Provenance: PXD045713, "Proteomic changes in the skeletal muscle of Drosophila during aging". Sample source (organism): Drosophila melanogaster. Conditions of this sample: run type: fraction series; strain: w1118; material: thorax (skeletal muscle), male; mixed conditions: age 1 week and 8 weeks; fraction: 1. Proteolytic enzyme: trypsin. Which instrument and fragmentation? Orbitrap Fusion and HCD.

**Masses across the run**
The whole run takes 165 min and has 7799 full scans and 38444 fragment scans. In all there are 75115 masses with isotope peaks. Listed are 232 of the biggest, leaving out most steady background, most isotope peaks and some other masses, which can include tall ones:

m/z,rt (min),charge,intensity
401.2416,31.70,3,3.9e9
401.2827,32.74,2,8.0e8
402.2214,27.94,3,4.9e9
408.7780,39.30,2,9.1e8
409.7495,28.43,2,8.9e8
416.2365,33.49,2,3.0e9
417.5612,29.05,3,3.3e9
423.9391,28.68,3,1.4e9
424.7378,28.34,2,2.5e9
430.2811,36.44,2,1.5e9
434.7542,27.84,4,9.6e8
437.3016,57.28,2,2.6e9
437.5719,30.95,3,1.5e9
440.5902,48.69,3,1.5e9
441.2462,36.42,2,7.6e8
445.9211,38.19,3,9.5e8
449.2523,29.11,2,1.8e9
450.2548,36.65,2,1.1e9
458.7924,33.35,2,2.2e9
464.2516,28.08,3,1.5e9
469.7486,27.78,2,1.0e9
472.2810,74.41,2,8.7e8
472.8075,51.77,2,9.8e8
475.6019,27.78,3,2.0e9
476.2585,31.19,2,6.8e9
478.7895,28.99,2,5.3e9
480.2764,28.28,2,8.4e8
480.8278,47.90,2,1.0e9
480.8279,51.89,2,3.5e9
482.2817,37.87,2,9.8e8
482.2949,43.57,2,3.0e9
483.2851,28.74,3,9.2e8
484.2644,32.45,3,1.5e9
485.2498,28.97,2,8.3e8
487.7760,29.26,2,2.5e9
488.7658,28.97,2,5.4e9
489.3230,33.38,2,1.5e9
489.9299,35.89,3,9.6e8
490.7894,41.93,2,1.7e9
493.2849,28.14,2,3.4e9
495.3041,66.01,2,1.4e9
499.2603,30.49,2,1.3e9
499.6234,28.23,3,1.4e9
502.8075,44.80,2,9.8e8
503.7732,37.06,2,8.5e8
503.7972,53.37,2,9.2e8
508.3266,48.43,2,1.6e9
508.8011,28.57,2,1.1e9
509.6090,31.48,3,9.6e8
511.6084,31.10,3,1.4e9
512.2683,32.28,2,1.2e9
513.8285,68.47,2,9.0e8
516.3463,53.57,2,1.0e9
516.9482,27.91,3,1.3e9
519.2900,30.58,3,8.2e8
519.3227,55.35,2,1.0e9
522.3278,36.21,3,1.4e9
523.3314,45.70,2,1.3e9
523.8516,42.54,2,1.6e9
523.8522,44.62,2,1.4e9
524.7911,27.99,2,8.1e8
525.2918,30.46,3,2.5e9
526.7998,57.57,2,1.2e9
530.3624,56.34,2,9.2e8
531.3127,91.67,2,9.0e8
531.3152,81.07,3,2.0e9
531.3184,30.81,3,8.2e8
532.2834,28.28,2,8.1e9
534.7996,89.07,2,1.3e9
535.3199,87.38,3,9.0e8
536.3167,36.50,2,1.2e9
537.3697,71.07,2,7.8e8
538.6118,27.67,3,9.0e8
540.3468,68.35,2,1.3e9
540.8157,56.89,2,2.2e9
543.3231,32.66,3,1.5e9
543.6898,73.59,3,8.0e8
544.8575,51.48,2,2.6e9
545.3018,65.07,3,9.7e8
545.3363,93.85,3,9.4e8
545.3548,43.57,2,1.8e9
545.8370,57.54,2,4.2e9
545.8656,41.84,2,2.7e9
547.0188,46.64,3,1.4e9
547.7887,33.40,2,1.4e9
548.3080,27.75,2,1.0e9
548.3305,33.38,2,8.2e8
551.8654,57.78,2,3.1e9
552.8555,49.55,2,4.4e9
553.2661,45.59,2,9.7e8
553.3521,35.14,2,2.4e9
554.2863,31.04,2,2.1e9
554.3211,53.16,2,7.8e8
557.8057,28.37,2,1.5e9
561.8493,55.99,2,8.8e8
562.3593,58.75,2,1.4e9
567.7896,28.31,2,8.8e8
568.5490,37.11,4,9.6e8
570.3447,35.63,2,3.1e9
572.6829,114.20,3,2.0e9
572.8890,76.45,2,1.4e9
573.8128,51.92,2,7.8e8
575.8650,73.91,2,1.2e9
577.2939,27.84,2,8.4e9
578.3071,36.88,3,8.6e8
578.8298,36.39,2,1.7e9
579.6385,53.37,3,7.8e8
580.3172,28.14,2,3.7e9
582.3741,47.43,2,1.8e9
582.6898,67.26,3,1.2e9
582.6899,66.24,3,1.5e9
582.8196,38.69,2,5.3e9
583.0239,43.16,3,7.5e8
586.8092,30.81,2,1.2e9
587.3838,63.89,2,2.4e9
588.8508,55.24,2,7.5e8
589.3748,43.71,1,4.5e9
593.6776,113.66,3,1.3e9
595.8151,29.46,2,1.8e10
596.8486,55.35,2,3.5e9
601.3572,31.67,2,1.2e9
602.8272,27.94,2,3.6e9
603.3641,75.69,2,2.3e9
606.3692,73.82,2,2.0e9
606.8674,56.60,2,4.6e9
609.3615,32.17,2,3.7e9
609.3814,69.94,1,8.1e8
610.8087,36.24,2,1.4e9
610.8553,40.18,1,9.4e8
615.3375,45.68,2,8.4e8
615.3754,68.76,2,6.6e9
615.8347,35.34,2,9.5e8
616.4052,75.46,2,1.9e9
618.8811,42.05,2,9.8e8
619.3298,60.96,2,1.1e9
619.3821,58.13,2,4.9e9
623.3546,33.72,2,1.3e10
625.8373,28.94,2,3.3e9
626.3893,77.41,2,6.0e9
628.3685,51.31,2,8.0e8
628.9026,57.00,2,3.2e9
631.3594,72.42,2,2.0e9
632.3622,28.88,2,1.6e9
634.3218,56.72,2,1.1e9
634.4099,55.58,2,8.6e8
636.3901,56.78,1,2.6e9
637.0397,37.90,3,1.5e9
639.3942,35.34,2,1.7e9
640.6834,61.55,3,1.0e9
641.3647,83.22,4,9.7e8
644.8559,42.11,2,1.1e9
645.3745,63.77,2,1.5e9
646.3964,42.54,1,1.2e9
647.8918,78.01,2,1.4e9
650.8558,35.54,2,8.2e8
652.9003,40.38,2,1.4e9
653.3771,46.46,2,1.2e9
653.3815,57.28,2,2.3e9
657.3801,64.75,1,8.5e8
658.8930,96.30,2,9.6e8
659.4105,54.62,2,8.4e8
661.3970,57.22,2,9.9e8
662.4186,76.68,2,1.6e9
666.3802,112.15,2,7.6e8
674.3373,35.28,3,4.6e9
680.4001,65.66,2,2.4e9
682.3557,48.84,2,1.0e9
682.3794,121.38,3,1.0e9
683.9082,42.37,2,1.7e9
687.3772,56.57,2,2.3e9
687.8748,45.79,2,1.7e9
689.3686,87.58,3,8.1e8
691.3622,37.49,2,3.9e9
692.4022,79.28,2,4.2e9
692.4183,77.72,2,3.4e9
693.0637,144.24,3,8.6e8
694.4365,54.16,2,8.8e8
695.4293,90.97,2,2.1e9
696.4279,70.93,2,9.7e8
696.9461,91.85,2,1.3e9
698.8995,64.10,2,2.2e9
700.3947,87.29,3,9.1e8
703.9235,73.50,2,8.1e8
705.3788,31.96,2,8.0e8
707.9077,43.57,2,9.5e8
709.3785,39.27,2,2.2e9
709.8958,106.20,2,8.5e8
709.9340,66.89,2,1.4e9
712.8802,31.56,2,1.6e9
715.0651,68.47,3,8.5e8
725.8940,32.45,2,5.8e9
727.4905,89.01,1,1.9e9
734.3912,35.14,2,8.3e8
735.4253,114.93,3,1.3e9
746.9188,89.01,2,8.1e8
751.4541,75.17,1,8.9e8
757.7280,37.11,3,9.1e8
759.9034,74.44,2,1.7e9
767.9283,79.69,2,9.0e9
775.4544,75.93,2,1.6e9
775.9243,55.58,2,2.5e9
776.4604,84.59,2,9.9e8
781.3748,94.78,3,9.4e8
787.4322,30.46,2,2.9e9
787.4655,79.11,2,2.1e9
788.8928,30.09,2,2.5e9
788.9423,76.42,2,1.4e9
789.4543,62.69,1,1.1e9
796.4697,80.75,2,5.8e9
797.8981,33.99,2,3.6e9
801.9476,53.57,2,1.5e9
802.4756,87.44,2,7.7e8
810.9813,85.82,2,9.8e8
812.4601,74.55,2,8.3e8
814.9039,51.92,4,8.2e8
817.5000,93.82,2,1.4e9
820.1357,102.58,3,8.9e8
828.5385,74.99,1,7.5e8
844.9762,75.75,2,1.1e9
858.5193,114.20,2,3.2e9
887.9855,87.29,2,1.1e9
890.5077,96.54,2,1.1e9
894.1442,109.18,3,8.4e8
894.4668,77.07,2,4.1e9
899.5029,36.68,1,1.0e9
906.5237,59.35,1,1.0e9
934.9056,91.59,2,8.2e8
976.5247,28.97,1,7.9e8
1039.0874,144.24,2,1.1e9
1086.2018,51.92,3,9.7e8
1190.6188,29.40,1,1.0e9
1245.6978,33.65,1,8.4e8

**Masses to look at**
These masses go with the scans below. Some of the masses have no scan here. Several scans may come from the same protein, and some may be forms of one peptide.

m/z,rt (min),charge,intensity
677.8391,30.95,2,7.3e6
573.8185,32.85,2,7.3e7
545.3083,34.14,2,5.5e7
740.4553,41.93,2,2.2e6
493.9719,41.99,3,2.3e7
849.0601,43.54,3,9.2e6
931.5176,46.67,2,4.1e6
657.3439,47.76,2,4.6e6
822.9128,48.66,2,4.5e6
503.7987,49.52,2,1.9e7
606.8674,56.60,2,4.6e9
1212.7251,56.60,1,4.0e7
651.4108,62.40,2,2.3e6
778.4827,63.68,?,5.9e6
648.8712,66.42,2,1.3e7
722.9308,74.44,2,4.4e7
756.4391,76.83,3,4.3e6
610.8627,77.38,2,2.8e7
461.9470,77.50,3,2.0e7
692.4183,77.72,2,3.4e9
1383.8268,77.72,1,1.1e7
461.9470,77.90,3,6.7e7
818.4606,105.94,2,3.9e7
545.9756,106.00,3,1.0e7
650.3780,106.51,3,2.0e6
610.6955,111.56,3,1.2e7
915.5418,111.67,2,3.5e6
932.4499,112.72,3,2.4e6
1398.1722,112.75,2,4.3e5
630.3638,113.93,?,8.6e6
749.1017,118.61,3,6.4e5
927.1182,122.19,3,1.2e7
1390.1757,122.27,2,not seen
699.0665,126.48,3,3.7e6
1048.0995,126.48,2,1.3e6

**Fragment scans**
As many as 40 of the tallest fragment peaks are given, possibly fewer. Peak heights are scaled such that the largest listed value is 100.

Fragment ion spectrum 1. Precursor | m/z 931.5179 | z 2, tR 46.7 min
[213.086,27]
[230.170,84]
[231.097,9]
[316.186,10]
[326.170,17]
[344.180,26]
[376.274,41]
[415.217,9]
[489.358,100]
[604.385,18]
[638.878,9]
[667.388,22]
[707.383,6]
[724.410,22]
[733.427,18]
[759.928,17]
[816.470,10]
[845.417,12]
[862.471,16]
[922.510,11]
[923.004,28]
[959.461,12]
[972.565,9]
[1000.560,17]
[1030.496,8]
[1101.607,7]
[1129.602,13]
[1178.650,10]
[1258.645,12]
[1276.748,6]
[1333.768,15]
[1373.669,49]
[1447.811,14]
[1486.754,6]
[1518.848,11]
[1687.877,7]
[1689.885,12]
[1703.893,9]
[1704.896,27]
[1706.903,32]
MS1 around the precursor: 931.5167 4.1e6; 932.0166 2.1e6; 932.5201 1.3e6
Plausible peptides: {"[+42.0106]-STLANGGK[+229.1629]EEDLK[+229.1629]": "99%"}
Source protein: RING-type E3 ubiquitin transferase (Dmel\CG2681, Q9W4W4)
Peak annotations: {"b2-H2O": 213.086, "tag ion": 230.170, "b2": 231.097, "a3": 316.186, "b3-H2O": 326.170, "b3": 344.180, "y1": 376.274, "b4": 415.217, "y2": 489.358, "y3": 604.385, "y7 2+": 638.878, "y8 2+": 667.388, "y9 2+": 724.410, "y4": 733.427, "y10 2+": 759.928, "y11 2+": 816.470, "y5": 862.471, "parent-H2O 2+": 922.510, "parent-NH3 2+": 923.004, "a8": 972.565, "b8": 1000.560, "a9": 1101.607, "b9": 1129.602, "b10": 1258.645, "y7": 1276.748, "y8": 1333.768, "b11": 1373.669, "y9": 1447.811, "b12": 1486.754, "y10": 1518.848}

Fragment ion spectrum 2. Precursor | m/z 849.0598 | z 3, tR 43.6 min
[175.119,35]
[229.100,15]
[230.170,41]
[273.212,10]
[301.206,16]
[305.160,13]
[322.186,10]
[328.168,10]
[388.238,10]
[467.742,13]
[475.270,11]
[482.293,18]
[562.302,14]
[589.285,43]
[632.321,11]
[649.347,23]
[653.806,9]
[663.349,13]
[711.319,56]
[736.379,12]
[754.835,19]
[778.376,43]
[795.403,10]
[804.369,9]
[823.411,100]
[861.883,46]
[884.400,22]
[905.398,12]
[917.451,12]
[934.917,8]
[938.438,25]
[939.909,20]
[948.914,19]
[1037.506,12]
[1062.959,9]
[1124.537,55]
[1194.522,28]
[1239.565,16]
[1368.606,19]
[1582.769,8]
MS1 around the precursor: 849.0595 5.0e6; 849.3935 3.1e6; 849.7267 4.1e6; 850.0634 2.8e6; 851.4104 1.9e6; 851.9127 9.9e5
Plausible peptides: {"[+229.1629]-ASSSTDRQDEDSVDSSPMVFR": "99%"}
Source protein: Ensconsin, isoform K (ens, M9PE93)
Peak annotations: {"y1": 175.119, "int PM": 229.100, "tag ion": 230.170, "a1": 273.212, "b1": 301.206, "y2-NH3": 305.160, "y2": 322.186, "int PMV": 328.168, "b2": 388.238, "b7 2+": 467.742, "b3": 475.270, "b4": 562.302, "b9 2+": 589.285, "y5-NH3": 632.321, "y5": 649.347, "b10 2+": 653.806, "b5": 663.349, "b11 2+": 711.319, "y6": 736.379, "b12 2+": 754.835, "b6": 778.376, "b13 2+": 804.369, "y7": 823.411, "b14 2+": 861.883, "y15 2+": 884.400, "b15 2+": 905.398, "b7-NH3": 917.451, "y8": 938.438, "b16-H2O 2+": 939.909, "b16 2+": 948.914, "y9": 1037.506, "b18 2+": 1062.959, "y10": 1124.537, "y11": 1239.565, "y12": 1368.606}

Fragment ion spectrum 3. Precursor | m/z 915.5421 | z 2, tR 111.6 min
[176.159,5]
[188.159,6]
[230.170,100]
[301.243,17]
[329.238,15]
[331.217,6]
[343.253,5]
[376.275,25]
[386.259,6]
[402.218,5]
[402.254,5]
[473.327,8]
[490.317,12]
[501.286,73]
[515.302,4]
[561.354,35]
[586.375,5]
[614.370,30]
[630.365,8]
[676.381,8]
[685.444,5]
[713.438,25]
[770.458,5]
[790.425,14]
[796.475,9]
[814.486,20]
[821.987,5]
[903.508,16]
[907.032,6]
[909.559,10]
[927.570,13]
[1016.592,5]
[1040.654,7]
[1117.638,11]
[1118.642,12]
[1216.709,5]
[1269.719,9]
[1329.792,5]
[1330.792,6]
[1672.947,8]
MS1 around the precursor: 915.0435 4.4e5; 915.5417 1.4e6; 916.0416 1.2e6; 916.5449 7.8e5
Plausible peptides: {"[+229.1629]-VGDLVTIINDANK[+229.1629]": "99%"}
Source protein: RING-type E3 ubiquitin transferase (mib2, Q9VJ14)
Peak annotations: {"tag ion": 230.170, "a1": 301.243, "b1": 329.238, "y1": 376.275, "b2": 386.259, "y2": 490.317, "b3": 501.286, "y3": 561.354, "a4": 586.375, "b4": 614.370, "y4": 676.381, "a5": 685.444, "b5": 713.438, "y5": 790.425, "b6-H2O": 796.475, "b6": 814.486, "y6": 903.508, "parent-NH3 2+": 907.032, "b7-H2O": 909.559, "b7": 927.570, "y7": 1016.592, "b8": 1040.654, "y8": 1117.638, "y8 M+1": 1118.642, "y9": 1216.709, "b10": 1269.719, "y10": 1329.792, "y10 M+1": 1330.792}

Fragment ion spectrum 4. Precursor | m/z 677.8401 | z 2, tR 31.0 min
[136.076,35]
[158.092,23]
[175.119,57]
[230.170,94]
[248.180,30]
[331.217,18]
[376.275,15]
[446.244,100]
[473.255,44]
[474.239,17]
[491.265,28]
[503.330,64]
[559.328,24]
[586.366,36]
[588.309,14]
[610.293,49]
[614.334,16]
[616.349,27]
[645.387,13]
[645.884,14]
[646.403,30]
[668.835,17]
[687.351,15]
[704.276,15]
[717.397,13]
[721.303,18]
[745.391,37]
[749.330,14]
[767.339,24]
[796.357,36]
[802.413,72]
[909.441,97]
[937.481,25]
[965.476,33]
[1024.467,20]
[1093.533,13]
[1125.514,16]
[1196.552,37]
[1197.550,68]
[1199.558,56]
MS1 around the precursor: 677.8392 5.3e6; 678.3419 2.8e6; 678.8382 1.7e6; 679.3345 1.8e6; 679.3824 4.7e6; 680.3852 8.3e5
Plausible peptides: {"[+229.1629]-TDIGEGYQSR": "99%"}
Source protein: Pericentrin-like protein, isoform F (Plp, Q400N2)
Peak annotations: {"imm. Y": 136.076, "y1-NH3": 158.092, "y1": 175.119, "tag ion": 230.170, "b1": 331.217, "b2": 446.244, "b3": 559.328, "y5": 610.293, "b4": 616.349, "parent-H2O 2+": 668.835, "a5": 717.397, "b5": 745.391, "y7": 796.357, "b6": 802.413, "y8": 909.441, "a7": 937.481, "b7": 965.476, "y9": 1024.467, "b8": 1093.533}

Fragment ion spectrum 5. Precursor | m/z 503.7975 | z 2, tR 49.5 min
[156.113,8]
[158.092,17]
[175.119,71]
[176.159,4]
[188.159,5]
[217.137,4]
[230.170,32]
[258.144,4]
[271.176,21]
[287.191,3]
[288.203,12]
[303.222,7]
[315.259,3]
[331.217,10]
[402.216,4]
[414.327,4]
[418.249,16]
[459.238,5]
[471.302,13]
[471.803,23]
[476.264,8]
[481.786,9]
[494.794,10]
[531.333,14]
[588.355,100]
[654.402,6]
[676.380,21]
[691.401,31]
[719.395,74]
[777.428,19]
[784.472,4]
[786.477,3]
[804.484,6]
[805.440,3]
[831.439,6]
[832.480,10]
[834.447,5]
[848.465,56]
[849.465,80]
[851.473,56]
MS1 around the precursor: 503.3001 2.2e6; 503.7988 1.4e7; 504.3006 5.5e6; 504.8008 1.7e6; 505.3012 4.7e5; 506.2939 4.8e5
Plausible peptides: {"[+229.1629]-TSLGMLR": "99%"}
Source protein: Glutathione synthetase (Gss2, Q86B44)
Peak annotations: {"y1-NH3": 158.092, "y1": 175.119, "tag ion": 230.170, "int SLG": 258.144, "y2-NH3": 271.176, "y2": 288.203, "a1": 303.222, "b1": 331.217, "y3-NH3": 402.216, "b2": 418.249, "y4-NH3": 459.238, "y4": 476.264, "parent-H2O 2+": 494.794, "b3": 531.333, "b4": 588.355, "y6": 676.380, "a5": 691.401, "b5": 719.395, "a6": 804.484, "b6": 832.480}

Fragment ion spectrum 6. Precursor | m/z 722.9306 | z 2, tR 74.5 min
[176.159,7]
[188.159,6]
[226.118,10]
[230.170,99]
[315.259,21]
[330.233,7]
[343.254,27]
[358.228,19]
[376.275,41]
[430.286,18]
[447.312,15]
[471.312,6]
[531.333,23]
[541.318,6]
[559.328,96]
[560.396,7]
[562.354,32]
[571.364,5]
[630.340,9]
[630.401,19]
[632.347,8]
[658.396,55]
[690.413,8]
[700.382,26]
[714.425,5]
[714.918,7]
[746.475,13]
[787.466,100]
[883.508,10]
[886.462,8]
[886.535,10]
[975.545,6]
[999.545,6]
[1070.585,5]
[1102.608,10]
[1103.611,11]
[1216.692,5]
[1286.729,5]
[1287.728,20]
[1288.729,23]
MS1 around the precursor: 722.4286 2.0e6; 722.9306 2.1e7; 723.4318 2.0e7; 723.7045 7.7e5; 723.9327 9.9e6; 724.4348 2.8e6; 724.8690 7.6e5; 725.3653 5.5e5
Plausible peptides: {"[+229.1629]-LSEVPQWK[+229.1629]": "99%"}
Source protein: Glucose dehydrogenase [FAD, quinone] (Gld, P18173)
Peak annotations: {"int PQ": 226.118, "tag ion": 230.170, "a1": 315.259, "b1": 343.254, "y1": 376.275, "b2": 430.286, "a3": 531.333, "b3-H2O": 541.318, "b3": 559.328, "y2": 562.354, "a4": 630.401, "b4": 658.396, "y3": 690.413, "parent-NH3 2+": 714.425, "y4": 787.466, "b6": 883.508, "y5": 886.535, "y7": 1102.608, "y7 M+1": 1103.611}
Probable co-eluting peptide: [+229.1629]-QINDWIAK[+229.1629] [z=2] - y2 447.312, b2 471.312, y3 560.396, b4 700.382, y4 746.475, b5 886.462, y6 975.545, b6 999.545, b7 1070.585

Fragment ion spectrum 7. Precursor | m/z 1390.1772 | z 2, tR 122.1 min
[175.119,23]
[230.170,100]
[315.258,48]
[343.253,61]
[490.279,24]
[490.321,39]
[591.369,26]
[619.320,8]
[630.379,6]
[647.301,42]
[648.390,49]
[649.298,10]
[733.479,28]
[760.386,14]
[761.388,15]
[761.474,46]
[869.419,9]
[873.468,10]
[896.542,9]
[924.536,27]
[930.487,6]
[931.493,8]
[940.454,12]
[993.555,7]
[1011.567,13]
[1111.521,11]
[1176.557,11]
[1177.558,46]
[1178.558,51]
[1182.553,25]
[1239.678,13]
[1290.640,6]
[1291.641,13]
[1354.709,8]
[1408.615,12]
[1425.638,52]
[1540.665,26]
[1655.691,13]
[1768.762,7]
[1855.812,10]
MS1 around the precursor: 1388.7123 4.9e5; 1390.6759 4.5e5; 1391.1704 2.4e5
Plausible peptides: {"[+229.1629]-IFTGLYSLDDNEAGNASYEMALR": "99%"}
Source protein: Glutathione synthetase (Gss2, Q86B44)
Peak annotations: {"y1": 175.119, "tag ion": 230.170, "a1": 315.258, "b1": 343.253, "y4": 490.279, "b2": 490.321, "b3": 591.369, "y5": 619.320, "b4-H2O": 630.379, "y12-H2O 2+": 647.301, "b4": 648.390, "a5": 733.479, "b5": 761.474, "y7": 869.419, "a6": 896.542, "b6": 924.536, "y8": 940.454, "b7-H2O": 993.555, "b7": 1011.567, "y10": 1111.521, "y11": 1182.553, "b9": 1239.678, "b10": 1354.709, "y13-NH3": 1408.615, "y13": 1425.638, "y14": 1540.665, "y15": 1655.691, "y16": 1768.762, "y17": 1855.812}

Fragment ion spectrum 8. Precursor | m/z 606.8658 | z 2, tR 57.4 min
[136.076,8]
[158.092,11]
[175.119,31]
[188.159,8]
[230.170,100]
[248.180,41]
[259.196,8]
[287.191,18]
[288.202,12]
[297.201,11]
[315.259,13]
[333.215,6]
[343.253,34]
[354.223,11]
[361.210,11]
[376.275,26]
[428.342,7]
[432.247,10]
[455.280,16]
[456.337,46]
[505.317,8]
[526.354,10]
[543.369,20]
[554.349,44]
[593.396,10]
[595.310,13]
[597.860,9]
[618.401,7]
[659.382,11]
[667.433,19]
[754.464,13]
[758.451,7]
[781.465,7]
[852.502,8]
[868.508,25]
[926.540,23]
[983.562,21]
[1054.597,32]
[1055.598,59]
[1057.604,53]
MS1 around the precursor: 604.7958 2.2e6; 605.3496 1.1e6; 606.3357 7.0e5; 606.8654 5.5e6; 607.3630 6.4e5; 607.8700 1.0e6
Plausible peptides: {"[+229.1629]-GPAVLSNLGR": "99%"}
Source protein: Cytochrome b-c1 complex subunit 7 (UQCR-14, Q9VXI6)
Peak annotations: {"y1-NH3": 158.092, "y1": 175.119, "tag ion": 230.170, "a1": 259.196, "b1": 287.191, "b3": 455.280, "a4": 526.354, "b4": 554.349, "parent-H2O 2+": 597.860, "y6": 659.382, "b5": 667.433, "b6": 754.464, "y7": 758.451, "b7": 868.508, "y9": 926.540}

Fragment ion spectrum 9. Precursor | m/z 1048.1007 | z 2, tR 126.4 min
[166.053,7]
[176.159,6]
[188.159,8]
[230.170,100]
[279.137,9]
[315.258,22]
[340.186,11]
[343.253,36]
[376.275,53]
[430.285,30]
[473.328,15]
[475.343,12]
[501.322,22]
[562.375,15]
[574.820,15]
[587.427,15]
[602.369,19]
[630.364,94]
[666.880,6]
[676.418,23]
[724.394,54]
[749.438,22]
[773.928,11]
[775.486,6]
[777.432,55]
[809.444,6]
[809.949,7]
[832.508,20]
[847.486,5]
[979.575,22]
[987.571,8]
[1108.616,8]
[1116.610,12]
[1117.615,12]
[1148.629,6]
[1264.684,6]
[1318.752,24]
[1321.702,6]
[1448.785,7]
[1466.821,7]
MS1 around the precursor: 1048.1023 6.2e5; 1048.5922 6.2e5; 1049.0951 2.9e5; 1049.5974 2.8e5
Plausible peptides: {"[+229.1629]-LSAEFPLEFGVNSVK[+229.1629]": "90%"}
Source protein: ADP-ribosylarginine hydrolase CG2909 (CG2909, Q9W2W5)
Peak annotations: {"tag ion": 230.170, "a1": 315.258, "int PLE": 340.186, "b1": 343.253, "y1": 376.275, "b2": 430.285, "a3": 473.328, "y2": 475.343, "b3": 501.322, "y3": 562.375, "a4": 602.369, "b4": 630.364, "y4": 676.418, "a5": 749.438, "y5": 775.486, "b5": 777.432, "y6": 832.508, "y7": 979.575, "b7": 987.571, "y8": 1108.616, "b8": 1116.610, "b8 M+1": 1117.615, "y10": 1318.752, "y11-NH3": 1448.785}

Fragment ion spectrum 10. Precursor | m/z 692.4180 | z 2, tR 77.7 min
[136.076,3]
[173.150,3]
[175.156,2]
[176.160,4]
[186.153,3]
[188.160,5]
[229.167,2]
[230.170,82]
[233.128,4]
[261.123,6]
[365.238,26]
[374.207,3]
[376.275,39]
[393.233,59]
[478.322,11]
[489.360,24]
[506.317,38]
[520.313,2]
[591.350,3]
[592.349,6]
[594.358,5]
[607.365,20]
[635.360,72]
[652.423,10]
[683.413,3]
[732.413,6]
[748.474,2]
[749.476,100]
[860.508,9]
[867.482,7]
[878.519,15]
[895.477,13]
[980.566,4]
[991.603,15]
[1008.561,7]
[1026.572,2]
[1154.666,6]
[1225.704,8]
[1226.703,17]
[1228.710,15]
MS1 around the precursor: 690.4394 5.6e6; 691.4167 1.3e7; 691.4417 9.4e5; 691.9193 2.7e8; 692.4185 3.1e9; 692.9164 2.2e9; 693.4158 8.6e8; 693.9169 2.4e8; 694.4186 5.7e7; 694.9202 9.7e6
Plausible peptides: {"[+229.1629]-YLEPYLK[+229.1629]": "99%"}
Source protein: Cytochrome b-c1 complex subunit 7 (UQCR-14, Q9VXI6)
Peak annotations: {"imm. Y": 136.076, "tag ion": 230.170, "int PY-CO": 233.128, "int PY": 261.123, "a1": 365.238, "int PYL": 374.207, "y1": 376.275, "b1": 393.233, "a2": 478.322, "y2": 489.360, "b2": 506.317, "a3": 607.365, "b3": 635.360, "y3": 652.423, "parent-H2O 2+": 683.413, "b4": 732.413, "y4": 749.476, "y5-H2O": 860.508, "a5": 867.482, "y5": 878.519, "b5": 895.477, "a6": 980.566, "y6": 991.603, "b6": 1008.561}

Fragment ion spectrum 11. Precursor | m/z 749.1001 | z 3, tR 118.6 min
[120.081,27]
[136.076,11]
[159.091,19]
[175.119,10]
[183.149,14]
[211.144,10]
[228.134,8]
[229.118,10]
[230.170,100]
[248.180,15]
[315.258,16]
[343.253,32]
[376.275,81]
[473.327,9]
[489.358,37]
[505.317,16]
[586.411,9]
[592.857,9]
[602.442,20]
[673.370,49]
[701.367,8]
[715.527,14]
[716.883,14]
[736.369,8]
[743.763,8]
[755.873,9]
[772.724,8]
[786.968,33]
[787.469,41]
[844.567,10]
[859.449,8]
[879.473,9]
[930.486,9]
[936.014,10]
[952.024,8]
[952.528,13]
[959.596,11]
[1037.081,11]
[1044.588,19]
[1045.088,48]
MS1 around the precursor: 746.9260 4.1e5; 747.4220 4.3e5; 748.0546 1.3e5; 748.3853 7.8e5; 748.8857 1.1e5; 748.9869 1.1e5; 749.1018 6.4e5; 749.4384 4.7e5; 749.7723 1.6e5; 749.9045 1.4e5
Plausible peptides: {"[+229.1629]-LTNDWASLRDELLIK[+229.1629]": "99%"}
Source protein: Rootletin, isoform D (Root, Q9VCD1)
Peak annotations: {"imm. W": 159.091, "tag ion": 230.170, "a1": 315.258, "b1": 343.253, "y1": 376.275, "y2": 489.358, "y3": 602.442, "b4": 673.370, "b10 2+": 701.367, "y4": 715.527, "y11 2+": 786.968, "y11 2+ M+1": 787.469, "y5": 844.567, "b5": 859.449, "b6": 930.486, "y14 2+": 952.024, "y14 2+ M+1": 952.528, "y6": 959.596}

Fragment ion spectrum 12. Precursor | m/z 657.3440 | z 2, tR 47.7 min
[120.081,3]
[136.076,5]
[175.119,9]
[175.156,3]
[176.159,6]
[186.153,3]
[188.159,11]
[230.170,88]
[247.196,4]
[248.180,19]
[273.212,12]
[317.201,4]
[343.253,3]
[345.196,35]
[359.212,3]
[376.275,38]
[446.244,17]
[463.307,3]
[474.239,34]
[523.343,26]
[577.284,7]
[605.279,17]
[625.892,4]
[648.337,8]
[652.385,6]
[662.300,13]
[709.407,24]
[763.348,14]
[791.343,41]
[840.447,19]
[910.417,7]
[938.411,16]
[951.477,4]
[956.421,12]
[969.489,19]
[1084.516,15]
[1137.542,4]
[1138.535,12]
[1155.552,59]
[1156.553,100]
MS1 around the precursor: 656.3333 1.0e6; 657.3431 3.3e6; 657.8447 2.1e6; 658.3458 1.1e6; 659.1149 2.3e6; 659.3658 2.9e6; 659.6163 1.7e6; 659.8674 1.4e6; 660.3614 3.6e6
Plausible peptides: {"[+229.1629]-DEMGEFK[+229.1629]": "99%"}
Source protein: GEO02312p1 (Dmel\CG13841, Q9VCU0)
Peak annotations: {"imm. F": 120.081, "tag ion": 230.170, "a1": 317.201, "b1": 345.196, "y1": 376.275, "a2": 446.244, "b2": 474.239, "y2": 523.343, "a3": 577.284, "b3": 605.279, "parent-H2O 2+": 648.337, "y3": 652.385, "b4": 662.300, "y4": 709.407, "a5": 763.348, "b5": 791.343, "y5": 840.447, "a6": 910.417, "b6": 938.411, "y6-H2O": 951.477, "y6": 969.489}

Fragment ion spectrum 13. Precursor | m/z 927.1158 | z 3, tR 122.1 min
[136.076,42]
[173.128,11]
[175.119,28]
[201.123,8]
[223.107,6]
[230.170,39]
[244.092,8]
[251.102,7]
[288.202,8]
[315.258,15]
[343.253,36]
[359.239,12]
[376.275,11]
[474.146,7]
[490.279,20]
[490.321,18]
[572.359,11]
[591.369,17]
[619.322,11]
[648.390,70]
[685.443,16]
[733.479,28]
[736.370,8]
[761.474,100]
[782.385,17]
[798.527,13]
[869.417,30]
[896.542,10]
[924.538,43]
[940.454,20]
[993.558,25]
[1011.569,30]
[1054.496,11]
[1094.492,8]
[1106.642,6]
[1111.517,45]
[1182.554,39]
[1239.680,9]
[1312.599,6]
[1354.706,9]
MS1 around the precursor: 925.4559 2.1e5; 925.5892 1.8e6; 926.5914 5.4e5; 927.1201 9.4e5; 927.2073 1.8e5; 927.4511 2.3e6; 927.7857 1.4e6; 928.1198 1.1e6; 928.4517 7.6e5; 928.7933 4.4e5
Same neutral mass as scan 7, at another charge and at about the same time. The peaks in common include scan 7's b10, y1, y4, y5, y7, y8, y10 and y11.
Plausible peptides: {"[+229.1629]-IFTGLYSLDDNEAGNASYEMALR": "99%"}
Source protein: Glutathione synthetase (Gss2, Q86B44)
Peak annotations: {"imm. Y": 136.076, "int SL-CO": 173.128, "y1": 175.119, "int SL": 201.123, "int YS-CO": 223.107, "tag ion": 230.170, "int NE": 244.092, "int YS": 251.102, "y2": 288.202, "a1": 315.258, "b1": 343.253, "y3": 359.239, "int DDNE": 474.146, "y4": 490.279, "b2": 490.321, "b3": 591.369, "y5": 619.322, "b4": 648.390, "a5": 733.479, "b5": 761.474, "y6": 782.385, "y7": 869.417, "a6": 896.542, "b6": 924.538, "y8": 940.454, "b7-H2O": 993.558, "b7": 1011.569, "y9": 1054.496, "y10-NH3": 1094.492, "b8-H2O": 1106.642, "y10": 1111.517, "y11": 1182.554, "b9": 1239.680, "b10": 1354.706}

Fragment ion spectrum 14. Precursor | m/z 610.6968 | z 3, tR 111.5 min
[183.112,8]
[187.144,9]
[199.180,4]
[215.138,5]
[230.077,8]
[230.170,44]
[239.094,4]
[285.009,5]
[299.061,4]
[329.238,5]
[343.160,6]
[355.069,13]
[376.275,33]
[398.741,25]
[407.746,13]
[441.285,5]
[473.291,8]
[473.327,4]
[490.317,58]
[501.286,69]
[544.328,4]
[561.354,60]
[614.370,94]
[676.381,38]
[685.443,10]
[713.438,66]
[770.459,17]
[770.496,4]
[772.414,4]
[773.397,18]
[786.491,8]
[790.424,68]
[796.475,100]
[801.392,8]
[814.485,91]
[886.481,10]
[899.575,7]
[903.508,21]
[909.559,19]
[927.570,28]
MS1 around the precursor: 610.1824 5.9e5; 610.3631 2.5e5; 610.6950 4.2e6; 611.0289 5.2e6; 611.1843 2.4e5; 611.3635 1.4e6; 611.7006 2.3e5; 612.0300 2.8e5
Same neutral mass as scan 3, at another charge and at about the same time. Recurring here: that scan's b6, b7, y1, y2, y3, y4, y5 and y6.
Plausible peptides: {"[+229.1629]-VGDLVTIINDANK[+229.1629]": "99%"}
Source protein: RING-type E3 ubiquitin transferase (mib2, Q9VJ14)
Peak annotations: {"int TI-CO": 187.144, "int TI": 215.138, "int ND": 230.077, "tag ion": 230.170, "b1": 329.238, "int IND": 343.160, "y1": 376.275, "a3": 473.291, "y2": 490.317, "b3": 501.286, "y3-NH3": 544.328, "y3": 561.354, "b4": 614.370, "y4": 676.381, "a5": 685.443, "b5": 713.438, "y5-H2O": 772.414, "y5-NH3": 773.397, "a6": 786.491, "y5": 790.424, "b6-H2O": 796.475, "b6": 814.485, "y6-NH3": 886.481, "a7": 899.575, "y6": 903.508, "b7-H2O": 909.559, "b7": 927.570}

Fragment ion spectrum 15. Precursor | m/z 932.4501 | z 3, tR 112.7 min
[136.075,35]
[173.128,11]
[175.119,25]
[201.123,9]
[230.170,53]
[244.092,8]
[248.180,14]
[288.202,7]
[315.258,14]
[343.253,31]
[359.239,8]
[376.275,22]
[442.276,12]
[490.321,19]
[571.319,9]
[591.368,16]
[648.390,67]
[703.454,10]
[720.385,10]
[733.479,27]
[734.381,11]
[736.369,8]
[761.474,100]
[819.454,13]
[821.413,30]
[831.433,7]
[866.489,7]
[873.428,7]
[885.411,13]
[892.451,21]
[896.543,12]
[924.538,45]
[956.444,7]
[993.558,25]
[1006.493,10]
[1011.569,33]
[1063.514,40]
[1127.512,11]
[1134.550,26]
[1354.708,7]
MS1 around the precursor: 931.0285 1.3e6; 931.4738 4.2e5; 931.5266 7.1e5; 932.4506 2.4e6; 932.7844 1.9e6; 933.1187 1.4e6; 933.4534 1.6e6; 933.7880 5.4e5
Compared with scan 7, the neutral mass is about 15.99 Da heavier. The peaks in common include that scan's b2, b3, b4, b5, b6, b7, b10 and y1. Shifted by that mass: that scan's y7 to 885.411, y8 to 956.444, y10 to 1127.512.
Plausible peptides: {"[+229.1629]-IFTGLYSLDDNEAGNASYEM[+15.9949]ALR": "99%"}
Source protein: Glutathione synthetase (Gss2, Q86B44)
Peak annotations: {"imm. Y": 136.075, "int SL-CO": 173.128, "y1": 175.119, "int SL": 201.123, "tag ion": 230.170, "int NE": 244.092, "y2": 288.202, "a1": 315.258, "b1": 343.253, "y3": 359.239, "y4-CH4SO": 442.276, "b2": 490.321, "y5-CH4SO": 571.319, "b3": 591.368, "b4": 648.390, "a5": 733.479, "y6-CH4SO": 734.381, "b5": 761.474, "y7-CH4SO": 821.413, "y7": 885.411, "y8-CH4SO": 892.451, "a6": 896.543, "b6": 924.538, "y8": 956.444, "b7-H2O": 993.558, "y9-CH4SO": 1006.493, "b7": 1011.569, "y10-CH4SO": 1063.514, "y10": 1127.512, "y11-CH4SO": 1134.550, "b10": 1354.708}

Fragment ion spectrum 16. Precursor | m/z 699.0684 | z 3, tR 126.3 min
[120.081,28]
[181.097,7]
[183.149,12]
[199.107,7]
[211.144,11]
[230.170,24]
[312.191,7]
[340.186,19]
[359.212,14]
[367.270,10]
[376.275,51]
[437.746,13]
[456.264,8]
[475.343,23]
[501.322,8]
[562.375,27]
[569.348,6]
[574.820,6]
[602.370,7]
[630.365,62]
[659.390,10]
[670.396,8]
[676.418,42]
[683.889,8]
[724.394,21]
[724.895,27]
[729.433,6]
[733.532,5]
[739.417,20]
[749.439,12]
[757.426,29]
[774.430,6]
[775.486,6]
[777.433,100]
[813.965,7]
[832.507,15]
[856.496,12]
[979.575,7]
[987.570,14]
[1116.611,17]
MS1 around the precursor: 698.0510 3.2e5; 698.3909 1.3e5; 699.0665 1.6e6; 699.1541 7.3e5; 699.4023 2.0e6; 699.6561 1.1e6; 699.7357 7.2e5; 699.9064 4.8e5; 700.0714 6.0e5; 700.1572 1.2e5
The same neutral mass as scan 9, at another charge and at about the same time. The peaks in common include that scan's b8, y1, y2, y3, y4, y5, y6 and y7.
Plausible peptides: {"[+229.1629]-LSAEFPLEFGVNSVK[+229.1629]": "99%"}
Source protein: ADP-ribosylarginine hydrolase CG2909 (CG2909, Q9W2W5)
Peak annotations: {"imm. F": 120.081, "int PL-CO": 183.149, "int PL": 211.144, "tag ion": 230.170, "int PLE": 340.186, "y1": 376.275, "y2": 475.343, "b3": 501.322, "y3": 562.375, "a4": 602.370, "b4": 630.365, "y4-NH3": 659.390, "y4": 676.418, "y11-NH3 2+": 724.895, "a5": 749.439, "y5": 775.486, "b5": 777.433, "y6": 832.507, "y7": 979.575, "b7": 987.570, "b8": 1116.611}

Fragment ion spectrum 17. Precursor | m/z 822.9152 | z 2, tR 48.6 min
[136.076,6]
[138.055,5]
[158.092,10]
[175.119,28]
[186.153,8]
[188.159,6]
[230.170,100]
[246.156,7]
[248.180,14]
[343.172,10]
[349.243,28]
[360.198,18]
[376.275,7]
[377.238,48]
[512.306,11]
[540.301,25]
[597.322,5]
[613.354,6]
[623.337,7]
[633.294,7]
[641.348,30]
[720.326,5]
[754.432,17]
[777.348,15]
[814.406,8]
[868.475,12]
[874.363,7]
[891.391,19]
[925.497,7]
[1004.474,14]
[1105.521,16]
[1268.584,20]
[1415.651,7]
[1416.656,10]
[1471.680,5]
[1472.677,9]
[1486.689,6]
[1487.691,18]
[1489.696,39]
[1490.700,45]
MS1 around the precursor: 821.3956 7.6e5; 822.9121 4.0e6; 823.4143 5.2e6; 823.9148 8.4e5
Plausible peptides: {"[+229.1629]-FYTLNGSGSENAR": "99%"}
Source protein: Nidogen (Ndg, A1Z877)
Peak annotations: {"imm. Y": 136.076, "y1-NH3": 158.092, "y1": 175.119, "tag ion": 230.170, "y2": 246.156, "y3-NH3": 343.172, "a1": 349.243, "y3": 360.198, "b1": 377.238, "a2": 512.306, "b2": 540.301, "a3": 613.354, "b3-H2O": 623.337, "y6": 633.294, "b3": 641.348, "y7": 720.326, "b4": 754.432, "y8": 777.348, "parent-NH3 2+": 814.406, "b5": 868.475, "y9-NH3": 874.363, "y9": 891.391, "b6": 925.497, "y10": 1004.474, "y11": 1105.521, "y12": 1268.584}

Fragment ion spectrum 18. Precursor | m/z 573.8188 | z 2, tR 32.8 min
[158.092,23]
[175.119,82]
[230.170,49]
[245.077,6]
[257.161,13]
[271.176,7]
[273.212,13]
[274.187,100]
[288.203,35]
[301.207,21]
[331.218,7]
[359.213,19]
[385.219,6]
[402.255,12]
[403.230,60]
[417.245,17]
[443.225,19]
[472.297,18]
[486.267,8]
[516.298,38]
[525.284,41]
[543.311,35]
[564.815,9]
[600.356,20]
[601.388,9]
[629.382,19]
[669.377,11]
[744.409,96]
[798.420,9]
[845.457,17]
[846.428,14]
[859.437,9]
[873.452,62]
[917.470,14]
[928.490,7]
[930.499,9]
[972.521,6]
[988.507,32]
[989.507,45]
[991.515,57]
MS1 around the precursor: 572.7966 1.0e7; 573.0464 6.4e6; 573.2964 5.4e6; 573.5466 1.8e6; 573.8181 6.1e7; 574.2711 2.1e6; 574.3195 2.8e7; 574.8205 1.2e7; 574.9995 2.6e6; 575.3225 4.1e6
Plausible peptides: {"[+229.1629]-ATNLDEVR": "99%"}
Source protein: Ubiquitin carboxyl-terminal hydrolase (Usp5, Q9VZU7)
Peak annotations: {"y1-NH3": 158.092, "y1": 175.119, "tag ion": 230.170, "int DE": 245.077, "y2-NH3": 257.161, "a1": 273.212, "y2": 274.187, "b1": 301.207, "y3-H2O": 385.219, "b2": 402.255, "y3": 403.230, "b3": 516.298, "parent-H2O 2+": 564.815, "a4": 601.388, "b4": 629.382, "b5": 744.409, "a6": 845.457, "y7": 846.428, "b6": 873.452, "b7": 972.521}

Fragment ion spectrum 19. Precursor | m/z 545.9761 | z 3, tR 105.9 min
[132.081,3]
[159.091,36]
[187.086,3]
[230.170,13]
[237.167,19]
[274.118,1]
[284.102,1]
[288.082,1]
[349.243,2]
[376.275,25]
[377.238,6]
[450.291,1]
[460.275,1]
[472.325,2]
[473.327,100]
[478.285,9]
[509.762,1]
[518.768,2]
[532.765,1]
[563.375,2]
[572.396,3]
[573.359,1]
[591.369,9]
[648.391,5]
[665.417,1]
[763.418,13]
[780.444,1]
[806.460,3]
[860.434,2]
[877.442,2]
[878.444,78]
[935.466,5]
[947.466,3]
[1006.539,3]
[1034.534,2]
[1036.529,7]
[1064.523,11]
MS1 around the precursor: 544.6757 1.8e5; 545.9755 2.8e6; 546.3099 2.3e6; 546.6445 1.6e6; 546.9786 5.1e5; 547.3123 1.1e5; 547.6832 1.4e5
Plausible peptides: {"[+229.1629]-FTLGDDWVPK[+229.1629]": "99%"}
Source protein: Ubiquitin carboxyl-terminal hydrolase (Usp5, Q9VZU7)
Peak annotations: {"imm. W": 159.091, "tag ion": 230.170, "y2 2+": 237.167, "int GDD": 288.082, "a1": 349.243, "y1": 376.275, "b1": 377.238, "a2": 450.291, "b2-H2O": 460.275, "y2": 473.327, "b2": 478.285, "a3": 563.375, "y3": 572.396, "b3-H2O": 573.359, "b3": 591.369, "b4": 648.391, "b5": 763.418, "b6-H2O": 860.434, "b6": 878.444, "a7": 1036.529, "b7": 1064.523}

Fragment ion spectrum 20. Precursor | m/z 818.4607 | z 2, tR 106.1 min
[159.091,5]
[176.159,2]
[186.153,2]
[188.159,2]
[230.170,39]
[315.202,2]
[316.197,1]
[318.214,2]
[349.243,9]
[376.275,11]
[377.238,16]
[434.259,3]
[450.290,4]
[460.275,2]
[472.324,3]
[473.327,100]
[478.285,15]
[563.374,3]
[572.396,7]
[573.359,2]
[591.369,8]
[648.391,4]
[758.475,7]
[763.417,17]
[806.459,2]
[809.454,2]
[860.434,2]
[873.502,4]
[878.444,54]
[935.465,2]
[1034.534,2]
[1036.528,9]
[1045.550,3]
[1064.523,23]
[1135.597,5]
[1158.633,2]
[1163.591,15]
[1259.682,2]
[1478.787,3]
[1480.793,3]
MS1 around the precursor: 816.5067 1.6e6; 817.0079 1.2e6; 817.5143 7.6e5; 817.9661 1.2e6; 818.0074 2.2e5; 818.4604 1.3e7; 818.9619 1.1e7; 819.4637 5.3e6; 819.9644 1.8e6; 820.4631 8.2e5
The same neutral mass as scan 19, in a different charge state and at about the same time. Recurring here: scan 19's b3, b4, b5, b6, b7, y1, y2 and y3.
Plausible peptides: {"[+229.1629]-FTLGDDWVPK[+229.1629]": "99%"}
Source protein: Ubiquitin carboxyl-terminal hydrolase (Usp5, Q9VZU7)
Peak annotations: {"imm. W": 159.091, "tag ion": 230.170, "a1": 349.243, "y1": 376.275, "b1": 377.238, "a2": 450.290, "b2-H2O": 460.275, "y2": 473.327, "b2": 478.285, "a3": 563.374, "y3": 572.396, "b3-H2O": 573.359, "b3": 591.369, "b4": 648.391, "y4": 758.475, "b5": 763.417, "parent-H2O 2+": 809.454, "b6-H2O": 860.434, "y5": 873.502, "b6": 878.444, "a7": 1036.528, "y7": 1045.550, "b7": 1064.523, "a8": 1135.597, "y8": 1158.633, "b8": 1163.591, "y9": 1259.682}

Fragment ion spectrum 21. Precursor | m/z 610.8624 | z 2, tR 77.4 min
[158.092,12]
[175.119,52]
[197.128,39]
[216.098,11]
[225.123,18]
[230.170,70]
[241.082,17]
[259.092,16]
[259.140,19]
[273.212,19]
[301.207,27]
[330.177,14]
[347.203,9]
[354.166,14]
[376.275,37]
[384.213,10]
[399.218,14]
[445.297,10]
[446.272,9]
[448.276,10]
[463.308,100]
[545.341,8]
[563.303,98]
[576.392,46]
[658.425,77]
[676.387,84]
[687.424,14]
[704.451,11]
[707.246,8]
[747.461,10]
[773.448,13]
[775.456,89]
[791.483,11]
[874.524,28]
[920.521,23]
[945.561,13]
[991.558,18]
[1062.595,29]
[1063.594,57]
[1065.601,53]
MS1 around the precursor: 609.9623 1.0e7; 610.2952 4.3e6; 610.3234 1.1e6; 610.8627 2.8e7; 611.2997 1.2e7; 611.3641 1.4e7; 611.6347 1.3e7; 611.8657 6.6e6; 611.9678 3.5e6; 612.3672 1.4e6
Plausible peptides: {"[+229.1629]-AFDLVVATR": "99%"}
Source protein: Phospholipase A2 activating protein homolog (Plap, Q9GUB1)
Peak annotations: {"y1-NH3": 158.092, "y1": 175.119, "tag ion": 230.170, "y2-NH3": 259.140, "a1": 273.212, "b1": 301.207, "y3-NH3": 330.177, "y3": 347.203, "y4": 446.272, "b2": 448.276, "y5": 545.341, "b3": 563.303, "y6": 658.425, "b4": 676.387, "a5": 747.461, "y7": 773.448, "b5": 775.456, "b6": 874.524, "y8": 920.521, "b7": 945.561}

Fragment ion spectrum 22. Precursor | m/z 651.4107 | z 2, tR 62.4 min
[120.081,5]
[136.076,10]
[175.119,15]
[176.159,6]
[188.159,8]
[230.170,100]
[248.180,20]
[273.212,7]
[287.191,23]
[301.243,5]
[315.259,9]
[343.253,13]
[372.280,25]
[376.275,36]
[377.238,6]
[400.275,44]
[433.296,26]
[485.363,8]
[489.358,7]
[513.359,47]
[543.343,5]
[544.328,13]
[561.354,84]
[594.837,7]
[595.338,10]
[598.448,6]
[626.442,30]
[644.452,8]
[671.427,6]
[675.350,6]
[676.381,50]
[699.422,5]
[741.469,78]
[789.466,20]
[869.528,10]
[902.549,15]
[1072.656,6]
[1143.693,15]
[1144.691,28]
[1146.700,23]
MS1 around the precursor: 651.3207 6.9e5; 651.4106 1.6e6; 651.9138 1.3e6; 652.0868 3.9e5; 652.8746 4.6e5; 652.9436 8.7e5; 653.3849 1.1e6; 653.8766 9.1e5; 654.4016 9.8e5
Plausible peptides: {"[+229.1629]-IGLLDNAK[+229.1629]": "90%"}
Source protein: MIP31562p1 (Myo81F, A0A0A1EI90)
Peak annotations: {"tag ion": 230.170, "a1": 315.259, "b1": 343.253, "a2": 372.280, "y1": 376.275, "b2": 400.275, "a3": 485.363, "b3": 513.359, "y3-H2O": 543.343, "y3-NH3": 544.328, "y3": 561.354, "a4": 598.448, "b4": 626.442, "y4": 676.381, "b5": 741.469, "y5": 789.466, "y6": 902.549}

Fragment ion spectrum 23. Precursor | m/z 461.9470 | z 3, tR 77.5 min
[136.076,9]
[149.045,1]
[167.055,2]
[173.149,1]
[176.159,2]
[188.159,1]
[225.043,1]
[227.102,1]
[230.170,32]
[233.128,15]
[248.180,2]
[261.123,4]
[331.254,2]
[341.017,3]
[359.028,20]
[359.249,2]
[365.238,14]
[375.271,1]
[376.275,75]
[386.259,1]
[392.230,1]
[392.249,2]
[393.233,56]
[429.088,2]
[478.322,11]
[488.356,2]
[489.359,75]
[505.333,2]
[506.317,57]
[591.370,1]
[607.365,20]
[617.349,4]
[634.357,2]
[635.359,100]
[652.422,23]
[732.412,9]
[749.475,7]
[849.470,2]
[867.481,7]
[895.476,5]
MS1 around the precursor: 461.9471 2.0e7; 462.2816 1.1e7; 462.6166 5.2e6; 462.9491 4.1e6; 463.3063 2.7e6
The same neutral mass as scan 10, at another charge and at about the same time. Recurring here: scan 10's b2, b3, b4, b5, y1, y2, y3 and y4.
Plausible peptides: {"[+229.1629]-YLEPYLK[+229.1629]": "99%"}
Source protein: Cytochrome b-c1 complex subunit 7 (UQCR-14, Q9VXI6)
Peak annotations: {"imm. Y": 136.076, "int EP": 227.102, "tag ion": 230.170, "int PY-CO": 233.128, "int PY": 261.123, "y1-NH3": 359.249, "a1": 365.238, "y1": 376.275, "b1": 393.233, "a2": 478.322, "y2": 489.359, "b2": 506.317, "a3": 607.365, "b3-H2O": 617.349, "b3": 635.359, "y3": 652.422, "b4": 732.412, "y4": 749.475, "a5": 867.481, "b5": 895.476}

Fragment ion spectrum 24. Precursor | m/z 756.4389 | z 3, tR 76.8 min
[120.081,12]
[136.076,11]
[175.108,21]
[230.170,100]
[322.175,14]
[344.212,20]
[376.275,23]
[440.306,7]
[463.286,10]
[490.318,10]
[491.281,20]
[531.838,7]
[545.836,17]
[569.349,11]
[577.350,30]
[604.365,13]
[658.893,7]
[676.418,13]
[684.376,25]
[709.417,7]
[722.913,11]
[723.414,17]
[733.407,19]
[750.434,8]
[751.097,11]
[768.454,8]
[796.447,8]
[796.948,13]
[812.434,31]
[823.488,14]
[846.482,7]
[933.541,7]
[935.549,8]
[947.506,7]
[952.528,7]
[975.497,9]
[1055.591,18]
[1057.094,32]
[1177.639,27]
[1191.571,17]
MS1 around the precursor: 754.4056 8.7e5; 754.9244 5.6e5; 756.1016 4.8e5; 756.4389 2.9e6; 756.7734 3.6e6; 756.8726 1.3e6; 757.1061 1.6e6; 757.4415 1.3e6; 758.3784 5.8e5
Plausible peptides: {"[+229.1629]-NFIEK[+229.1629]PQEFVSNK[+229.1629]": "99%"}
Source protein: Mannose-1-phosphate guanylyltransferase catalytic subunit beta (Gmppb, Q7JZB4)
Peak annotations: {"imm. F": 120.081, "tag ion": 230.170, "b1": 344.212, "y1": 376.275, "a2": 463.286, "y2": 490.318, "b2": 491.281, "b5 2+": 545.836, "y3": 577.350, "b3": 604.365, "y4": 676.418, "b8 2+": 722.913, "b8 2+ M+1": 723.414, "b4": 733.407, "parent-H2O 3+": 750.434, "b9 2+": 796.447, "b9 2+ M+1": 796.948, "y5": 823.488, "y6": 952.528, "y8": 1177.639}

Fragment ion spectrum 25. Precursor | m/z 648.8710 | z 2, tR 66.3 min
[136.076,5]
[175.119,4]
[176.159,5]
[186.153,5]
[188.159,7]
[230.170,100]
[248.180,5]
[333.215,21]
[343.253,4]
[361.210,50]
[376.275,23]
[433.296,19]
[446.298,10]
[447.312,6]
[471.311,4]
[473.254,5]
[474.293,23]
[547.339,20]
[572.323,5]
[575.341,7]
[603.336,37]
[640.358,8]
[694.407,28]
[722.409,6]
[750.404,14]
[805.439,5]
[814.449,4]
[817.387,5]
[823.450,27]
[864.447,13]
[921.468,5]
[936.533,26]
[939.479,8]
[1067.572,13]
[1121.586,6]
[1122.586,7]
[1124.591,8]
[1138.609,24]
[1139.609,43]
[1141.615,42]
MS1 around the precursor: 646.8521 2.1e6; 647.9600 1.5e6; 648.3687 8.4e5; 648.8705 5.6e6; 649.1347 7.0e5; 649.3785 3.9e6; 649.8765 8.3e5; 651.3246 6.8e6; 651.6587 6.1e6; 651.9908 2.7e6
Plausible peptides: {"[+229.1629]-MIEFNGK[+229.1629]": "99%"}
Source protein: Phospholipase A2 activating protein homolog (Plap, Q9GUB1)
Peak annotations: {"tag ion": 230.170, "a1": 333.215, "b1": 361.210, "y1": 376.275, "y2": 433.296, "a2": 446.298, "b2": 474.293, "y3": 547.339, "a3": 575.341, "b3": 603.336, "parent-NH3 2+": 640.358, "y4": 694.407, "a4": 722.409, "b4": 750.404, "y5-H2O": 805.439, "y5": 823.450, "b5": 864.447, "b6": 921.468, "y6": 936.533}

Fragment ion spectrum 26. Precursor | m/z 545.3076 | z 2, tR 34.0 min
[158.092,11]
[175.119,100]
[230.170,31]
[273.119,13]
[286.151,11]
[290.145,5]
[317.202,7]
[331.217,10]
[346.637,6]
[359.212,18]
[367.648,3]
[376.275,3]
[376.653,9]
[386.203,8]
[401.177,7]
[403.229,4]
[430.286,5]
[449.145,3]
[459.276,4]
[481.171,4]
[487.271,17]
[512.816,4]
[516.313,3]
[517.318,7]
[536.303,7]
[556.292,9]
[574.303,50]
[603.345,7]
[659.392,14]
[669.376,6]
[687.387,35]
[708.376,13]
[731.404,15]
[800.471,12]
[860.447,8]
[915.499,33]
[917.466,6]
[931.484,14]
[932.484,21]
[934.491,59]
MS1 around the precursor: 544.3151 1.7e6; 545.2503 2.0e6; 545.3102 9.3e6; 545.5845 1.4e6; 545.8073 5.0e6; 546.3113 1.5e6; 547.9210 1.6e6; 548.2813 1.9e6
Plausible peptides: {"[+229.1629]-EQSILDR": "99%"}
Source protein: Nidogen (Ndg, A1Z877)
Peak annotations: {"y1-NH3": 158.092, "y1": 175.119, "tag ion": 230.170, "y2-NH3": 273.119, "y2": 290.145, "a1": 331.217, "b1": 359.212, "y3-NH3": 386.203, "y3": 403.229, "a2": 459.276, "b2": 487.271, "y4": 516.313, "parent-H2O 2+": 536.303, "b3-H2O": 556.292, "b3": 574.303, "y5": 603.345, "a4": 659.392, "b4-H2O": 669.376, "b4": 687.387, "y6": 731.404, "b5": 800.471, "b6": 915.499}

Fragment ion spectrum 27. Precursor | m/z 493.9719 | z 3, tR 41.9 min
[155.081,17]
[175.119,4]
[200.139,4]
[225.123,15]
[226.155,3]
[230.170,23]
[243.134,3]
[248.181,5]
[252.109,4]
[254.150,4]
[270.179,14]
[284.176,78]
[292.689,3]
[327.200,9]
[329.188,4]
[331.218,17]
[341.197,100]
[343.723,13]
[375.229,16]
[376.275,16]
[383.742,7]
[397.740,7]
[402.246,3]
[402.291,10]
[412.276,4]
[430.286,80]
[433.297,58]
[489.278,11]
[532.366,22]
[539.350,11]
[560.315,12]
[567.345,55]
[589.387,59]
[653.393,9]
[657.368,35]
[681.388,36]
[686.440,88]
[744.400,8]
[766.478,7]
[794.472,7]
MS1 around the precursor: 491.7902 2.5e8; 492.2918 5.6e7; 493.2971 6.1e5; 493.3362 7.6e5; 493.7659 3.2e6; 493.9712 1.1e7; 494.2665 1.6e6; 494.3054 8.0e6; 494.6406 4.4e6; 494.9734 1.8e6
Plausible peptides: {"[+229.1629]-TVHNLPGVGK[+229.1629]": "99%"}
Source protein: Glucose dehydrogenase [FAD, quinone] (Gld, P18173)
Peak annotations: {"int PG": 155.081, "tag ion": 230.170, "int HN": 252.109, "int PGV": 254.150, "b3 2+": 284.176, "b1": 331.218, "b4 2+": 341.197, "y5 2+": 343.723, "y1": 376.275, "b5 2+": 397.740, "a2": 402.291, "b2-H2O": 412.276, "b2": 430.286, "y2": 433.297, "y3": 532.366, "a3": 539.350, "b3": 567.345, "y4": 589.387, "a4": 653.393, "b4": 681.388, "y5": 686.440, "a5": 766.478, "b5": 794.472}

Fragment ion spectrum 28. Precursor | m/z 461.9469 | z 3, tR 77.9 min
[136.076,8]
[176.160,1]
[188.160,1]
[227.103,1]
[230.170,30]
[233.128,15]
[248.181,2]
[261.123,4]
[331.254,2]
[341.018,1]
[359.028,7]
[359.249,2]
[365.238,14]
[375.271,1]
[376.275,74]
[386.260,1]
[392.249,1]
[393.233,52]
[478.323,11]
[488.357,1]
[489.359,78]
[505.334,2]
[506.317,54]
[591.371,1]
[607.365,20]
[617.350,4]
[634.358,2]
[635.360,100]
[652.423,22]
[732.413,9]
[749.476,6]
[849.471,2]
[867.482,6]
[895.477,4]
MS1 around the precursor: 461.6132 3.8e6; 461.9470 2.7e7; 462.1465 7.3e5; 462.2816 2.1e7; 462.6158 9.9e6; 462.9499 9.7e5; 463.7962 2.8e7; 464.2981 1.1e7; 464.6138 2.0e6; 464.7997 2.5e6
Same precursor as scan 23 and at about the same time. Recurring here: that scan's b2, b3, b4, b5, y1, y2, y3 and y4.
Plausible peptides: {"[+229.1629]-YLEPYLK[+229.1629]": "99%"}
Source protein: Cytochrome b-c1 complex subunit 7 (UQCR-14, Q9VXI6)
Peak annotations: {"imm. Y": 136.076, "int EP": 227.103, "tag ion": 230.170, "int PY-CO": 233.128, "int PY": 261.123, "y1-NH3": 359.249, "a1": 365.238, "y1": 376.275, "b1": 393.233, "a2": 478.323, "y2": 489.359, "b2": 506.317, "a3": 607.365, "b3-H2O": 617.350, "b3": 635.360, "y3": 652.423, "b4": 732.413, "y4": 749.476, "a5": 867.482, "b5": 895.477}

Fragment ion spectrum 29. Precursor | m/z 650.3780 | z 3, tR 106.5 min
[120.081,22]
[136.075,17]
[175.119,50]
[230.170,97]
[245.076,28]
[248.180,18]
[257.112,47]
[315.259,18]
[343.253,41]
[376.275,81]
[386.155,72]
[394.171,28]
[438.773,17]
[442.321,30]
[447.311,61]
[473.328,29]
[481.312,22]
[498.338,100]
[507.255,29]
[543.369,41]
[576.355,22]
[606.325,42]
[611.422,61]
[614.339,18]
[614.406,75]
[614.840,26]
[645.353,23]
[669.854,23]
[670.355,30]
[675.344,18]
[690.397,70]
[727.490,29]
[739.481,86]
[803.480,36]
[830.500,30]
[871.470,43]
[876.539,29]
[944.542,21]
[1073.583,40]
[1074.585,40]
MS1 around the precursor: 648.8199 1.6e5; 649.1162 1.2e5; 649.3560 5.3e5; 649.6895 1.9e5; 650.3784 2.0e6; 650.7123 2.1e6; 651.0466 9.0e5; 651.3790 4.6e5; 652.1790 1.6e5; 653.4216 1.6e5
Plausible peptides: {"[+229.1629]-LVTALCNEHQIPLIR": "90%"}
Source protein: Small ribosomal subunit protein eS12 (RpS12, P80455)
Peak annotations: {"y1": 175.119, "tag ion": 230.170, "a1": 315.259, "b1": 343.253, "y7 2+": 438.773, "b2": 442.321, "y4-NH3": 481.312, "y4": 498.338, "b3": 543.369, "y5": 611.422, "b4": 614.406, "b10 2+": 669.854, "b10 2+ M+1": 670.355, "b5": 727.490, "y6": 739.481, "b6": 830.500, "y7": 876.539, "b7": 944.542, "b8": 1073.583, "b8 M+1": 1074.585}

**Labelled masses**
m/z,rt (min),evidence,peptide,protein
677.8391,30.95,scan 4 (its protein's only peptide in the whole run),[+229.1629]-TDIGEGYQSR,Plp (rests on one peptide)
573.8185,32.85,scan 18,[+229.1629]-ATNLDEVR,Usp5
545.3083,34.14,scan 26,[+229.1629]-EQSILDR,Ndg
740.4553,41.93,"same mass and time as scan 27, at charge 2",[+229.1629]-TVHNLPGVGK[+229.1629],Gld
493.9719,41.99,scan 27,[+229.1629]-TVHNLPGVGK[+229.1629],Gld
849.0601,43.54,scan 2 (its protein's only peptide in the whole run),[+229.1629]-ASSSTDRQDEDSVDSSPMVFR,ens (rests on one peptide)
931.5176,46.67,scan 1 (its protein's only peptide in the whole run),[+42.0106]-STLANGGK[+229.1629]EEDLK[+229.1629],RING-type E3 ubiquitin transferase (Q9W4W4) (rests on one peptide)
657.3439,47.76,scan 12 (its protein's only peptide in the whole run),[+229.1629]-DEMGEFK[+229.1629],GEO02312p1 (Q9VCU0) (rests on one peptide)
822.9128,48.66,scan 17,[+229.1629]-FYTLNGSGSENAR,Ndg
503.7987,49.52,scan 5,[+229.1629]-TSLGMLR,Gss2
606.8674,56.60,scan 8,[+229.1629]-GPAVLSNLGR,UQCR-14
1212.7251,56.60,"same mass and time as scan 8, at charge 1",[+229.1629]-GPAVLSNLGR,UQCR-14
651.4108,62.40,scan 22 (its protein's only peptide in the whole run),[+229.1629]-IGLLDNAK[+229.1629],Myo81F (rests on one peptide)
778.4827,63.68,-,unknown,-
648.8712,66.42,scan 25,[+229.1629]-MIEFNGK[+229.1629],Plap
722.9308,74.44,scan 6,[+229.1629]-LSEVPQWK[+229.1629],Gld
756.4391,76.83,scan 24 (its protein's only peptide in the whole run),[+229.1629]-NFIEK[+229.1629]PQEFVSNK[+229.1629],Gmppb (rests on one peptide)
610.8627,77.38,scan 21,[+229.1629]-AFDLVVATR,Plap
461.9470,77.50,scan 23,[+229.1629]-YLEPYLK[+229.1629],UQCR-14
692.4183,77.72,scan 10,[+229.1629]-YLEPYLK[+229.1629],UQCR-14
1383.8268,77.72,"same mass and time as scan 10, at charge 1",[+229.1629]-YLEPYLK[+229.1629],UQCR-14
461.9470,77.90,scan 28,[+229.1629]-YLEPYLK[+229.1629],UQCR-14
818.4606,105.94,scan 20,[+229.1629]-FTLGDDWVPK[+229.1629],Usp5
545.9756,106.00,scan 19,[+229.1629]-FTLGDDWVPK[+229.1629],Usp5
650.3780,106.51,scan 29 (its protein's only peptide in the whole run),[+229.1629]-LVTALCNEHQIPLIR,RpS12 (rests on one peptide)
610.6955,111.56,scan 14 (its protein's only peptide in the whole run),[+229.1629]-VGDLVTIINDANK[+229.1629],mib2 (rests on one peptide)
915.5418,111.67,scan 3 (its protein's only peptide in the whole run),[+229.1629]-VGDLVTIINDANK[+229.1629],mib2 (rests on one peptide)
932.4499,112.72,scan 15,[+229.1629]-IFTGLYSLDDNEAGNASYEM[+15.9949]ALR,Gss2
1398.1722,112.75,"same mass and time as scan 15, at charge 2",[+229.1629]-IFTGLYSLDDNEAGNASYEM[+15.9949]ALR,Gss2
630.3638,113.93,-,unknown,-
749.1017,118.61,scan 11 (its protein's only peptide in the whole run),[+229.1629]-LTNDWASLRDELLIK[+229.1629],Root (rests on one peptide)
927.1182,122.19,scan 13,[+229.1629]-IFTGLYSLDDNEAGNASYEMALR,Gss2
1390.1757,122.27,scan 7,[+229.1629]-IFTGLYSLDDNEAGNASYEMALR,Gss2
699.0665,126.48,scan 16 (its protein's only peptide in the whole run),[+229.1629]-LSAEFPLEFGVNSVK[+229.1629],CG2909 (rests on one peptide)
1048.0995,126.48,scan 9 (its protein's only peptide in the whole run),[+229.1629]-LSAEFPLEFGVNSVK[+229.1629],CG2909 (rests on one peptide)

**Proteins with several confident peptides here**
- Scans 5, 7, 13 and 15: 2 peptides of Glutathione synthetase (Gss2, Q86B44). These scans cover residues 126-132 and 412-434 of its 562 residues.
- Scans 6 and 27: 2 peptides of Glucose dehydrogenase [FAD, quinone] (Gld, P18173). These scans cover residues 83-90 and 347-356 of its 625 residues.
- Scans 8, 10, 23 and 28: 2 peptides of Cytochrome b-c1 complex subunit 7 (UQCR-14, Q9VXI6). These scans cover residues 9-18 and 89-95 of its 111 residues.
- Scans 17 and 26: 2 peptides of Nidogen (Ndg, A1Z877). These scans cover residues 130-136 and 227-239 of its 1350 residues.
- Scans 18, 19 and 20: 2 peptides of Ubiquitin carboxyl-terminal hydrolase (Usp5, Q9VZU7). These scans cover residues 496-503 and 578-587 of its 827 residues.
- Scans 21 and 25: 2 peptides of Phospholipase A2 activating protein homolog (Plap, Q9GUB1). These scans cover residues 319-327 and 550-556 of its 787 residues.